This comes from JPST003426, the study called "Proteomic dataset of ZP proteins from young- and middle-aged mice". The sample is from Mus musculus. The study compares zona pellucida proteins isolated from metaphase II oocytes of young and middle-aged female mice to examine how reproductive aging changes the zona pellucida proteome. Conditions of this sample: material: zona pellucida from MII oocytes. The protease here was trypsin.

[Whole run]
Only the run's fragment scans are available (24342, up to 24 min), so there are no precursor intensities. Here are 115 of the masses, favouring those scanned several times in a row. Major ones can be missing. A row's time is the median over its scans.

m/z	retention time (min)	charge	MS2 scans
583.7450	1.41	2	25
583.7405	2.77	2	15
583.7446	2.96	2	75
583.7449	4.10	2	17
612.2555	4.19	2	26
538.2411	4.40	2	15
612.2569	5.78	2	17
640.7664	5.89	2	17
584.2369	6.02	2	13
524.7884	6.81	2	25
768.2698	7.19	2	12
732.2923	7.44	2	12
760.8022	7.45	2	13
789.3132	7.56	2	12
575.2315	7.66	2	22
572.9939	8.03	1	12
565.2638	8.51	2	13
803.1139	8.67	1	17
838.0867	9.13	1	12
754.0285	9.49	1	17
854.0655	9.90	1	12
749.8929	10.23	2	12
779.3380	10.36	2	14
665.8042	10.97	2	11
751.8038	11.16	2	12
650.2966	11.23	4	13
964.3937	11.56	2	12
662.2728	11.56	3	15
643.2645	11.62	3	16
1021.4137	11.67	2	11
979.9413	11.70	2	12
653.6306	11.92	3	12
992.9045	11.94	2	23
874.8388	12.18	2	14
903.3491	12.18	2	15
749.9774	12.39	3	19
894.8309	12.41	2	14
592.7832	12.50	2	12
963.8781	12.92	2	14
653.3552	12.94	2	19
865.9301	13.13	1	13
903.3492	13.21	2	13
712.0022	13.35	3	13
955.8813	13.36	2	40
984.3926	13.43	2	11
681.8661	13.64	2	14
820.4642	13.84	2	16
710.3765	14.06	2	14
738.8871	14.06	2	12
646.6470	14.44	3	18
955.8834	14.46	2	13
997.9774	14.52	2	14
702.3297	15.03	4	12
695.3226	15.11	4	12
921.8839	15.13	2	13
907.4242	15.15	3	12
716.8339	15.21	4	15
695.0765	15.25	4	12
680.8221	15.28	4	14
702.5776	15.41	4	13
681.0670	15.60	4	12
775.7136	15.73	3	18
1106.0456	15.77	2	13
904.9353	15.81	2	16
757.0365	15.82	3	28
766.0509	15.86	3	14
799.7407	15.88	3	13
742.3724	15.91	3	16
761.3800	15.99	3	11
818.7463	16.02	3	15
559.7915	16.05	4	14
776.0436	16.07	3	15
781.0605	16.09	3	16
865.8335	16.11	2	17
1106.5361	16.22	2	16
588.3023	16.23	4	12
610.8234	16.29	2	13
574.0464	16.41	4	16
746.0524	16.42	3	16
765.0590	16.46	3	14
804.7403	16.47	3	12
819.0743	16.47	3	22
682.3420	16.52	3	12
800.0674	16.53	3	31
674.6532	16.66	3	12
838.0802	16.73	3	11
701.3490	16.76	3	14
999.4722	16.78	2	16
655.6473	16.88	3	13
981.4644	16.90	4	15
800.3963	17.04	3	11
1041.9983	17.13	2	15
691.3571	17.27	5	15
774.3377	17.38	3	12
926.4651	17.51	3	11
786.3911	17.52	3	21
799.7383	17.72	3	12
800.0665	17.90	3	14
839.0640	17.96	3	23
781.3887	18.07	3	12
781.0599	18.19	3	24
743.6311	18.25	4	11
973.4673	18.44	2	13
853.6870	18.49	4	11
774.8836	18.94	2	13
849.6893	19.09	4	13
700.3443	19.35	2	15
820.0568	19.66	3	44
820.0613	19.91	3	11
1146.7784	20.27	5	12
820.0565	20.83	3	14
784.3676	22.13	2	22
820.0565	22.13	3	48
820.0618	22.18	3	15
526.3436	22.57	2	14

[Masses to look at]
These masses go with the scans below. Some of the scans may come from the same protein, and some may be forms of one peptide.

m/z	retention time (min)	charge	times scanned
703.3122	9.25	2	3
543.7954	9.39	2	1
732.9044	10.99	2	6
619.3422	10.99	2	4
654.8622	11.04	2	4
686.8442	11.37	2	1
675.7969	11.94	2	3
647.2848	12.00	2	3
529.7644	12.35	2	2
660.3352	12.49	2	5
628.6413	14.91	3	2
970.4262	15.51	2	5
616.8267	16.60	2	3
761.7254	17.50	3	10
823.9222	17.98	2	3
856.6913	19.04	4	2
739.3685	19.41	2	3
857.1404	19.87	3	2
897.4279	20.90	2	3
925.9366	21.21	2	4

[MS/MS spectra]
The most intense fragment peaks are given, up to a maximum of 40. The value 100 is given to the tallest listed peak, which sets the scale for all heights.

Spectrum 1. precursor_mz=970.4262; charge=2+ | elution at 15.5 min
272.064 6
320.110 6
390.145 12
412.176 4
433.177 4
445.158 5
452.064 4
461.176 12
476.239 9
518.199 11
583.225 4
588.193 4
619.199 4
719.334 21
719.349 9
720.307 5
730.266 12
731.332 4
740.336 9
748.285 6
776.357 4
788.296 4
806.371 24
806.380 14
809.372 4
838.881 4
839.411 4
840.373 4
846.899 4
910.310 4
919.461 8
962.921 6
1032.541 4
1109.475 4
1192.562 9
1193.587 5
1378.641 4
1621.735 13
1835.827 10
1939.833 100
What each peak is: none made
Putative IDs: unknown

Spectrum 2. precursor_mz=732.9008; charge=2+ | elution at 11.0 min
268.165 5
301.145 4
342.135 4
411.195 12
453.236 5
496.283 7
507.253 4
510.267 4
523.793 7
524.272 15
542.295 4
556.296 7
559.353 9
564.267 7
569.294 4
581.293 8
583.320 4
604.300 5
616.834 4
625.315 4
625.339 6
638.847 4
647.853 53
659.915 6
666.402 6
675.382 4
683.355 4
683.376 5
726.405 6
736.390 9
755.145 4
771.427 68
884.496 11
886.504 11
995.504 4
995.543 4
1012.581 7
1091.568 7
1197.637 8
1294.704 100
What each peak is: b3 268.17; internal PANQ 411.20; b5 453.24; y4 559.35; b6-NH3 564.27; b6 581.29; y11-H2O 2+ 638.85; y11 2+ 647.85; y12 2+ 683.38; y6 771.43; y7 884.50; y8-NH3 995.54; y8 1012.58; b10 1091.57; y10 1197.64; y11 1294.70
Putative IDs:
#1 VAPANQIPDK[Carbamidomethyl]LNK [65%]

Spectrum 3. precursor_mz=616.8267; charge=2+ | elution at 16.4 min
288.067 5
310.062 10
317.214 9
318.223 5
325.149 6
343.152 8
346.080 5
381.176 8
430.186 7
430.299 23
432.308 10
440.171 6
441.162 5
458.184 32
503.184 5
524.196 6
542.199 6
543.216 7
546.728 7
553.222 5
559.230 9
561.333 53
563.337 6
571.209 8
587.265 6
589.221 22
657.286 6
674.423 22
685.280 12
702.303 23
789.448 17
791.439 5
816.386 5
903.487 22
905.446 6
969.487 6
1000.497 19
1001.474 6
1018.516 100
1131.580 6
What each peak is: none made
Putative IDs: no reliable match

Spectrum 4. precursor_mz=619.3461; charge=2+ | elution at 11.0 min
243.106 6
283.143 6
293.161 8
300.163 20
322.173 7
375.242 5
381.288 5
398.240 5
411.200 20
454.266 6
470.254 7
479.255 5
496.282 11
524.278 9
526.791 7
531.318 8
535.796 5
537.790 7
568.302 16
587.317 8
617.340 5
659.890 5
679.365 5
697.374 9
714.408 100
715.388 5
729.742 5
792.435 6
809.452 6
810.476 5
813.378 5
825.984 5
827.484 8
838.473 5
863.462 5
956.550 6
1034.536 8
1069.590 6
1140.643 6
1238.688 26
What each peak is: internal NQ 243.11; b3 283.14; b4 411.20; internal IPDK 454.27; a5 496.28; b5 524.28; y9-NH3 2+ 526.79; b10-NH3 2+ 537.79; internal PDKLN 568.30; y6-NH3 697.37; y6 714.41; y7-NH3 810.48; y7 827.48; y9 1069.59; y10 1140.64
Putative IDs:
#1 PANQIPDKLNK [98%]

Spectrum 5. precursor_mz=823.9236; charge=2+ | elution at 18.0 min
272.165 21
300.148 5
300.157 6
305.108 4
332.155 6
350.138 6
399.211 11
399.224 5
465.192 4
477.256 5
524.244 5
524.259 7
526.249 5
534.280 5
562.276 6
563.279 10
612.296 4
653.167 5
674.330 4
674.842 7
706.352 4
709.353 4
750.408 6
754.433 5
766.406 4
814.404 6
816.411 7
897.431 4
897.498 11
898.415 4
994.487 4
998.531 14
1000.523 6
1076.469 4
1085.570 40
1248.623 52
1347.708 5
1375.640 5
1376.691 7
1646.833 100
What each peak is: a3 272.17; b3 300.16; b4 399.22; y4 524.26; y9-H2O 2+ 534.28; b5 562.28; y13 2+ 766.41; b8 897.43; y7 897.50; y8 998.53; y9 1085.57; y10 1248.62; y11 1347.71
Putative IDs:
#1 DALVYSTFLLHDPR [99%]

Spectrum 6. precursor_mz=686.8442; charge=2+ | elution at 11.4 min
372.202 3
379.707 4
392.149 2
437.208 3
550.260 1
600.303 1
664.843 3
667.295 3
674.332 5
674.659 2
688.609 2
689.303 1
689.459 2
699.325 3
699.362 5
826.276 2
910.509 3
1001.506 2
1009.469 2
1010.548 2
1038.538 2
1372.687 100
What each peak is: b3 372.20; b5 600.30; y5 674.33; y8 1001.51; b9 1038.54
Putative IDs:
#1 TNRVEVPIEC[Carbamidomethyl]R [90%]

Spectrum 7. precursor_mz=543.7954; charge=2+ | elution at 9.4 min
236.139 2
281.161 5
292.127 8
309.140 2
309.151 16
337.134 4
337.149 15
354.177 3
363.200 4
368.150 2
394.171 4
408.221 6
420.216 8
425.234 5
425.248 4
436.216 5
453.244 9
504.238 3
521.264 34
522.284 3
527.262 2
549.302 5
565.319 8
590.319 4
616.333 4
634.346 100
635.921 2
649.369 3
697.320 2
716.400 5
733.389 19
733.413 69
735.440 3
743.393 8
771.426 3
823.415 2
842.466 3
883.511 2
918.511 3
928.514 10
What each peak is: none made
Putative IDs: unknown

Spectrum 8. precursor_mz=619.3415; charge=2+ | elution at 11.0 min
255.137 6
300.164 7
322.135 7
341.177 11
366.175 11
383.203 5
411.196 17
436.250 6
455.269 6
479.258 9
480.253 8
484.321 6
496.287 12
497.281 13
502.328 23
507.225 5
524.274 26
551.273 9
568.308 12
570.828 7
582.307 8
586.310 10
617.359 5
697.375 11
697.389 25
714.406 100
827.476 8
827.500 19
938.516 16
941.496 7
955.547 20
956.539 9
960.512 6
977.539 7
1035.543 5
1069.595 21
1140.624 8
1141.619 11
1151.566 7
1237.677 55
Same precursor as scan 4 and at about the same time. The peaks in common include that scan's b4, b5, y6, y7, y9 and y10.
What each peak is: internal PDK 341.18; a4 383.20; b4 411.20; y4-H2O 484.32; a5 496.29; y4 502.33; b5 524.27; internal PDKLN 568.31; y10 2+ 570.83; y5 617.36; y6-NH3 697.39; y6 714.41; y7 827.50; y8-NH3 938.52; y8 955.55; b9-NH3 960.51; b9 977.54; y9 1069.60; y10 1140.62; p 1237.68
Putative IDs:
#1 PANQIPDKLNK [99%]

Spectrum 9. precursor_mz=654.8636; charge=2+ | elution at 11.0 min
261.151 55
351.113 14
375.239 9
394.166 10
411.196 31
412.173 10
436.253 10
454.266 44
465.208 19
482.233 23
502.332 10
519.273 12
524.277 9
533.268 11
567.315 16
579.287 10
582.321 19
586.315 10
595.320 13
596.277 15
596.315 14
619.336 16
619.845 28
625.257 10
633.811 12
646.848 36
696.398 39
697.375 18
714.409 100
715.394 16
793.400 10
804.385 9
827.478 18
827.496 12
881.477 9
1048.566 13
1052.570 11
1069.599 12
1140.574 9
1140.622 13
Compared with scan 4, this peptide measures about 71.04 Da heavier. Shared peaks include scan 4's y6, y7, y9 and y10. Moved by the same mass: scan 4's b4 to 482.23 (b5 here), b5 to 595.32 (b6 here).
What each peak is: y2 261.15; internal PANQ 411.20; internal IPDK 454.27; b5-NH3 465.21; b5 482.23; y4 502.33; internal PANQI 524.28; b6 595.32; y11 2+ 619.34; y6-H2O 696.40; y6-NH3 697.38; y6 714.41; y7 827.50; b10 1048.57; y9-NH3 1052.57; y9 1069.60; y10 1140.62
Putative IDs:
#1 APANQIPDKLNK [99%]

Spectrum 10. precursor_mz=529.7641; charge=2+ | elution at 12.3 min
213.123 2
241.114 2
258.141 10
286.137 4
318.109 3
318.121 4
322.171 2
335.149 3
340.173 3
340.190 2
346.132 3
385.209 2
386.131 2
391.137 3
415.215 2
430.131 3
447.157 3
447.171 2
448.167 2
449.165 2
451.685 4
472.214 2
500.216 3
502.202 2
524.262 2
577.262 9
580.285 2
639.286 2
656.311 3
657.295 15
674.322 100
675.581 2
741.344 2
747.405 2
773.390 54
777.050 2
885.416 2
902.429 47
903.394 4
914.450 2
What each peak is: a2 258.14; b2 286.14; y2-NH3 318.12; y2 335.15; b3 385.21; y3-NH3 447.16; internal PIEC[Carbamidomethyl] 500.22; y5-H2O 656.31; y5-NH3 657.30; y5 674.32; y6 773.39; y7 902.43
Putative IDs:
#1 [Carbamidomethyl]-VEVPIEC[Carbamidomethyl]R [85%]

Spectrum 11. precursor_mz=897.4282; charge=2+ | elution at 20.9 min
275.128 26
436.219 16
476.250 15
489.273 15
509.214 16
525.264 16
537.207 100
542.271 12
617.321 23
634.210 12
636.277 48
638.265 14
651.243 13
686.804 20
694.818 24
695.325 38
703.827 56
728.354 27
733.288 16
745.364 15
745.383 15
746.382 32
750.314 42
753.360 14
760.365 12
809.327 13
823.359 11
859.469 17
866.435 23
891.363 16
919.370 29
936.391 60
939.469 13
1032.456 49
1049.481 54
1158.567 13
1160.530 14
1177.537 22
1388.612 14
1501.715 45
What each peak is: y3 275.13; y5 489.27; a4 509.21; b4 537.21; internal NWIQ 542.27; y6 617.32; b5 636.28; y7-NH3 728.35; b6-NH3 733.29; y7 745.38; b6 750.31; b7-NH3 919.37; b7 936.39; b8-NH3 1032.46; b8 1049.48; y10 1158.57; b9-NH3 1160.53; b9 1177.54; b11-H2O 1388.61; b12-H2O 1501.72
Putative IDs:
#1 VC[Carbamidomethyl]NYVNWIQQTIAAN [99%]

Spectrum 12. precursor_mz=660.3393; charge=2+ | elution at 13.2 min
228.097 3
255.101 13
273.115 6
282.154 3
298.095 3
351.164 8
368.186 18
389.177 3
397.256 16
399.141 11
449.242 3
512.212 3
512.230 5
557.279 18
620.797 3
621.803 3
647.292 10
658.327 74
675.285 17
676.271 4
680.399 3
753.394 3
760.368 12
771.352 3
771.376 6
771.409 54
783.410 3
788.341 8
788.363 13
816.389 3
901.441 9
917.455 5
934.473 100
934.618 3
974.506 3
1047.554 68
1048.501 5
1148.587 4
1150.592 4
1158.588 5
What each peak is: b2 273.12; internal C[Carbamidomethyl]H 298.10; b3-H2O 368.19; y3 397.26; internal TC[Carbamidomethyl]H 399.14; y4 557.28; y5 658.33; y6-H2O 753.39; y6 771.41; y7-NH3 917.46; y7 934.47; y8 1047.55; y9 1148.59
Putative IDs:
#1 [Carbamidomethyl]-NTLYITC[Carbamidomethyl]HLK [70%]

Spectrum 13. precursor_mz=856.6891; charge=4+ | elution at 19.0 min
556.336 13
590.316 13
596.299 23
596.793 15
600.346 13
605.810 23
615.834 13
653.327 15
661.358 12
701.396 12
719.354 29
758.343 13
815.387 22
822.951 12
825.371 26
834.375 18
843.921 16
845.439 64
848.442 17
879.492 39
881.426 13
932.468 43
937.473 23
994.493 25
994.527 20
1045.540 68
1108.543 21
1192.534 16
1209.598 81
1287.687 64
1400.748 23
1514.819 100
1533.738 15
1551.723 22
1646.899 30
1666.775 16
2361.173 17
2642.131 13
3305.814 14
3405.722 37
What each peak is: y5 590.32; b11-H2O 2+ 596.30; b11-NH3 2+ 596.79; b12-NH3 2+ 653.33; y6 661.36; b13 2+ 719.35; y14 2+ 822.95; b15-NH3 2+ 825.37; y8 845.44; y15 2+ 879.49; b16-H2O 2+ 881.43; y9 932.47; b8 937.47; b9 994.53; y10 1045.54; b10 1108.54; b11 1209.60; y11 1287.69; y12 1400.75; b14-H2O 1533.74; b14 1551.72; b15 1666.78; b20-H2O 2361.17
Putative IDs:
#1 IITHPNFNGNTLDNDIMLIK[Glutaryl]LSSPATLNSR [40%]

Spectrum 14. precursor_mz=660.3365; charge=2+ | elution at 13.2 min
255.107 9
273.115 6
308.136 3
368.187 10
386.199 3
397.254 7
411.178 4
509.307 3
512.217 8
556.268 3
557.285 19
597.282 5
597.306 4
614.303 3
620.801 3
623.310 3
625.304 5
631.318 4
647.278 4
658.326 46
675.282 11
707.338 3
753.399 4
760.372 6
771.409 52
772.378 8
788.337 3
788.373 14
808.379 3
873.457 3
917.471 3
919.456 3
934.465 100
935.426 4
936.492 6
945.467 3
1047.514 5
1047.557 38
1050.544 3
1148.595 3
What each peak is: b2-H2O 255.11; b2 273.12; b3-H2O 368.19; b3 386.20; y3 397.25; internal C[Carbamidomethyl]HL 411.18; y4 557.29; y5 658.33; y6-H2O 753.40; y6 771.41; y7 934.47; y8 1047.56; y9 1148.60
Putative IDs:
#1 [Carbamidomethyl]-NTLYITC[Carbamidomethyl]HLK [85%]

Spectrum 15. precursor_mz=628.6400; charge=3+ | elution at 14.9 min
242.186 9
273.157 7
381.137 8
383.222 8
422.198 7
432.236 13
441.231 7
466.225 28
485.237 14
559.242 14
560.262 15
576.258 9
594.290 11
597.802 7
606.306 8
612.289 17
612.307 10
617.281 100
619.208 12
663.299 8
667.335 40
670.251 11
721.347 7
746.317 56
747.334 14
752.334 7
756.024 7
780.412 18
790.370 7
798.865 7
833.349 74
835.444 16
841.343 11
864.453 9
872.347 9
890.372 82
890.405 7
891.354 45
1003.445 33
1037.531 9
What each peak is: a2 242.19; y4 560.26; y5 617.28; b6 667.34; y6 746.32; b7 780.41; y15-H2O 2+ 798.87; y7 833.35; b8-NH3 864.45; y8-H2O 872.35; y8 890.37; y9 1003.45
Putative IDs:
#1 [Carbamidomethyl]-LVQPGDLTLGSEGC[Carbamidomethyl]QPR [55%]
#2 LVQPGD[Carbamidomethyl]LTLGSEGC[Carbamidomethyl]QPR [15%]

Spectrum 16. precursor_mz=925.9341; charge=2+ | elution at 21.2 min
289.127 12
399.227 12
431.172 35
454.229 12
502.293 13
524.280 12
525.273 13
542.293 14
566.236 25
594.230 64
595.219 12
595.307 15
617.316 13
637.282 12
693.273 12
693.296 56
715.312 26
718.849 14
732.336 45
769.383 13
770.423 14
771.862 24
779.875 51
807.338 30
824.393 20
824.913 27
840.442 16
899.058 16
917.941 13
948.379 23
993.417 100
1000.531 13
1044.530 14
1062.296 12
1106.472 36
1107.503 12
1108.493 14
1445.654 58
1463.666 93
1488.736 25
Compared with scan 11, the neutral mass is about 57.01 Da heavier. Recurring here: that scan's y6. Moved by the same mass: scan 11's b4 to 594.23, b5 to 693.30, b6 to 807.34, b7 to 993.42.
What each peak is: a2 289.13; b3 431.17; a4 566.24; b4 594.23; y6 617.32; b5 693.30; b6 807.34; y8-H2O 840.44; b7 993.42; y9 1044.53; b11-H2O 1445.65; b11 1463.67
Putative IDs:
#1 [Carbamidomethyl]-VC[Carbamidomethyl]NYVNWIQQTIAAN [75%]

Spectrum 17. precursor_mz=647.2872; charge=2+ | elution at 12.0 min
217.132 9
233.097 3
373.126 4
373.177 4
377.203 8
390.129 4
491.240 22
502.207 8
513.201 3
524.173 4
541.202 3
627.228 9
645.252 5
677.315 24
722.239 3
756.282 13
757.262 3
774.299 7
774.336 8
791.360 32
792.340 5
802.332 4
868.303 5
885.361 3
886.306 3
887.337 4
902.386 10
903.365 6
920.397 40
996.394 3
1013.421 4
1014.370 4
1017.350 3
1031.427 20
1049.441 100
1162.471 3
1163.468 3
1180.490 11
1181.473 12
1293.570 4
What each peak is: a2 217.13; y3 377.20; internal MEE 390.13; y4 491.24; y5 677.32; y6-NH3 774.34; y6 791.36; y7-H2O 902.39; y7-NH3 903.37; y7 920.40; y8-H2O 1031.43; y8 1049.44; y9-H2O 1162.47; y9-NH3 1163.47; y9 1180.49; p 1293.57
Putative IDs:
#1 LMEENWNTEK [99%]

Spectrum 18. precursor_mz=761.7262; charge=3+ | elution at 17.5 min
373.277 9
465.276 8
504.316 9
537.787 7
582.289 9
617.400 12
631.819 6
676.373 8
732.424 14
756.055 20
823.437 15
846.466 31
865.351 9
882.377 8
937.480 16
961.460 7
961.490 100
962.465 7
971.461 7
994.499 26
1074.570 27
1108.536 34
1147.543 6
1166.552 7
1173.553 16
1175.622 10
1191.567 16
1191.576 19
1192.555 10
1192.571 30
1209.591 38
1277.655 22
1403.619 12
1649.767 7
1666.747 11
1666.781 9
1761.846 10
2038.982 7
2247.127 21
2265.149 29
What each peak is: y3 373.28; b4 465.28; y4 504.32; y9 2+ 537.79; y5 617.40; b6 676.37; y6 732.42; p-NH3 3+ 756.06; b7 823.44; y7 846.47; b8 937.48; y8 961.49; b9 994.50; y9 1074.57; b10 1108.54; y10 1175.62; b11-H2O 1191.58; b11-NH3 1192.57; b11 1209.59; b16-H2O 1761.85; y18-H2O 2038.98
Putative IDs:
#1 IITHPNFNGNTLDNDIMLIK [99%]

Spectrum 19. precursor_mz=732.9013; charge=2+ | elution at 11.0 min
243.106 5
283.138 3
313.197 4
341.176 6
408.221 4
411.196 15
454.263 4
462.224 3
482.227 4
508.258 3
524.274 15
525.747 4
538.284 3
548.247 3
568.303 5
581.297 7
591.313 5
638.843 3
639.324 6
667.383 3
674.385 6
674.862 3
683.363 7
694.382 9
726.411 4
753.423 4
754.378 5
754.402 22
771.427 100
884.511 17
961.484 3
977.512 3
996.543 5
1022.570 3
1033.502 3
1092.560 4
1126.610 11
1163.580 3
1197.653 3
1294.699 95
What each peak is: internal NQ 243.11; internal PAN 283.14; internal PANQ 411.20; internal PANQI 524.27; b6 581.30; y11-H2O 2+ 638.84; y12-NH3 2+ 674.86; b7 694.38; y6-H2O 753.42; y6-NH3 754.40; y6 771.43; y7 884.51; y9 1126.61; y10 1197.65; y11 1294.70
Putative IDs:
#1 VAPANQIPDK[Carbamidomethyl]LNK [40%]
#2 VAPANQIPD[Carbamidomethyl]KLNK [30%]

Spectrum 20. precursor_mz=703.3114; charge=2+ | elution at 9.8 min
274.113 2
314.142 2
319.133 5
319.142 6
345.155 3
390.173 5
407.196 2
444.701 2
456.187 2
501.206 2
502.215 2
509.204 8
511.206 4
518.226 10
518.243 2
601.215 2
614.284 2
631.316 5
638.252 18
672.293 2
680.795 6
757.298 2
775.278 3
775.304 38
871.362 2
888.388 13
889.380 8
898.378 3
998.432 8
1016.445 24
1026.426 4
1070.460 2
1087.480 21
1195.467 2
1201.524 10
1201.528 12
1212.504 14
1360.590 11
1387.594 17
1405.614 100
What each peak is: internal NAQ 314.14; b2 319.14; b3 390.17; y7 2+ 444.70; b4-NH3 501.21; y4 509.20; b4 518.24; b5-NH3 614.28; b5 631.32; y5 638.25; y6-H2O 757.30; y6 775.30; y7-NH3 871.36; y7 888.39; y8-H2O 998.43; y8 1016.45; y9-NH3 1070.46; y9 1087.48; y10 1201.53; p 1405.61
Putative IDs:
#1 [Carbamidomethyl]-FNAQLHEC[Carbamidomethyl]SSR [80%]

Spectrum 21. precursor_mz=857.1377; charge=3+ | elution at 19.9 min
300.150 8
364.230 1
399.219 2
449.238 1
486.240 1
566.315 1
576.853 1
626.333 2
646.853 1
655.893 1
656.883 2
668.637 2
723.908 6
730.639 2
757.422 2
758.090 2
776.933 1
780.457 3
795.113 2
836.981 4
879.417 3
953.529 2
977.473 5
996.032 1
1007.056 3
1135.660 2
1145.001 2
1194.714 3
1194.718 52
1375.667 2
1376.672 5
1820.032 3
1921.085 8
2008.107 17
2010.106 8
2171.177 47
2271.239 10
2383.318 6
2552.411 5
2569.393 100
Compared with scan 5, this peptide measures about 922.56 Da heavier. Shared peaks include that scan's b3 and b4. Shifted by that mass: scan 5's y7 to 1820.03 (y16 here), y8 to 1921.09 (y17 here), y9 to 2008.11 (y18 here), y10 to 2171.18 (y19 here).
What each peak is: b3 300.15; y7-H2O 2+ 364.23; b4 399.22; internal STFL 449.24; y12-NH3 2+ 646.85; y13 2+ 723.91; y20 3+ 757.42; y14 2+ 780.46; y21 3+ 795.11; y15 2+ 836.98; b8-H2O 879.42; y18-NH3 2+ 996.03; y11 1194.72; b12 1375.67; y16 1820.03; y17 1921.09; y18 2008.11; y19 2171.18; y21 2383.32; p 2569.39
Putative IDs:
#1 DALVYSTFLLHDPRPVSGLSILR [90%]

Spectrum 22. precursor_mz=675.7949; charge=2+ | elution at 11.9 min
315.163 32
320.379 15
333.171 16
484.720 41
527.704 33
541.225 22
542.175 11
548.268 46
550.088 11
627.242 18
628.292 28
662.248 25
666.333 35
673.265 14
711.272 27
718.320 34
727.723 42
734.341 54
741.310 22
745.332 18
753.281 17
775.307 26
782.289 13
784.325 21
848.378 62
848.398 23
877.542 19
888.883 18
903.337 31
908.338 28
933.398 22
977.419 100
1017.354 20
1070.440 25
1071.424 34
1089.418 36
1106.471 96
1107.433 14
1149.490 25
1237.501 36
Relative to scan 17, the neutral mass is about 57.02 Da heavier. Moved by the same mass: that scan's y4 to 548.27, y5 to 734.34, y7 to 977.42, y8 to 1106.47, y9 to 1237.50.
What each peak is: y2-H2O 315.16; y2 333.17; y4 548.27; y5 734.34; y6 848.40; y7 977.42; y8 1106.47; y9 1237.50
Putative IDs:
#1 LMEENWNTE[Carbamidomethyl]K [70%]
#2 LMEENWNTEK[Carbamidomethyl] [5%]

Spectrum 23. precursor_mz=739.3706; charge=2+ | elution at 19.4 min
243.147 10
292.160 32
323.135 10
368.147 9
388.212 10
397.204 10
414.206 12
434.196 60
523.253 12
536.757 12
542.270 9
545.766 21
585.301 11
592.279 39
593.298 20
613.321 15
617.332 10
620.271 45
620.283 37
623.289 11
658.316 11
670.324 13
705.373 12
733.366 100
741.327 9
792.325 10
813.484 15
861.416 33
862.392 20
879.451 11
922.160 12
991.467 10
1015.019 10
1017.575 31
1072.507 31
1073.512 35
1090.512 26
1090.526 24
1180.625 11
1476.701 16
What each peak is: y4 388.21; b3 434.20; internal NWIQ 542.27; y6 617.33; b4 620.28; a5 705.37; b5 733.37; b6 861.42; b8-H2O 1072.51; b8-NH3 1073.51; b8 1090.53
Putative IDs:
#1 [Carbamidomethyl]-YVNWIQQTIAAN [40%]

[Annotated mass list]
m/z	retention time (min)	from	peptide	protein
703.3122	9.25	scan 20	[Carbamidomethyl]-FNAQLHEC[Carbamidomethyl]SSR (uncertain)	Zp3, if the peptide is right
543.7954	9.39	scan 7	unknown	-
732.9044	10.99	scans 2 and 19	VAPANQIPDK[Carbamidomethyl]LNK (uncertain)	Zp3, if the peptide is right
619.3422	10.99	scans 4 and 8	PANQIPDKLNK	Zp3
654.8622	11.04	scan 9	APANQIPDKLNK	Zp3
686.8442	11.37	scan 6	TNRVEVPIEC[Carbamidomethyl]R	Zp3
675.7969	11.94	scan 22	LMEENWNTE[Carbamidomethyl]K (uncertain)	Zp3, if the peptide is right
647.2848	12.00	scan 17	LMEENWNTEK	Zp3
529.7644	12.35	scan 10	[Carbamidomethyl]-VEVPIEC[Carbamidomethyl]R	Zp3
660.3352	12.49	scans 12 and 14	[Carbamidomethyl]-NTLYITC[Carbamidomethyl]HLK	Zp3
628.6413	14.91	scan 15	[Carbamidomethyl]-LVQPGDLTLGSEGC[Carbamidomethyl]QPR (uncertain)	Zp3, if the peptide is right
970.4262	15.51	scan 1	unknown	-
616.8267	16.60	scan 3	unknown	-
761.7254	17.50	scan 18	IITHPNFNGNTLDNDIMLIK	Trypsin (P00761) of Sus scrofa, a contaminant
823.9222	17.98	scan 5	DALVYSTFLLHDPR	Zp3
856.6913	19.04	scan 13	IITHPNFNGNTLDNDIMLIK[Glutaryl]LSSPATLNSR (only a guess)	Trypsin (P00761) of Sus scrofa, a contaminant, if the peptide is right
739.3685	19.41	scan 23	[Carbamidomethyl]-YVNWIQQTIAAN (only a guess)	Trypsin (P00761) of Sus scrofa, a contaminant, if the peptide is right
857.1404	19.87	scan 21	DALVYSTFLLHDPRPVSGLSILR	Zp3
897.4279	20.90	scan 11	VC[Carbamidomethyl]NYVNWIQQTIAAN	Trypsin (P00761) of Sus scrofa, a contaminant
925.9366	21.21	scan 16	[Carbamidomethyl]-VC[Carbamidomethyl]NYVNWIQQTIAAN (uncertain)	Trypsin (P00761) of Sus scrofa, a contaminant, if the peptide is right

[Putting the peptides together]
- Scans 4, 5, 6, 8, 9, 10, 14, 17 and 21: 8 peptides of Zona pellucida sperm-binding protein 3 (Zp3, P10761). These scans cover residues 107-140, 175-184, 277-286 and 288-299 of its 424 residues. Scans 2, 12, 15, 19, 20 and 22 may belong here too.
- Scans 11 and 18: 2 peptides of Trypsin (P00761, Sus scrofa), a common contaminant. These scans cover residues 78-97 and 217-231 of its 231 residues. Scans 13, 16 and 23 may belong here too.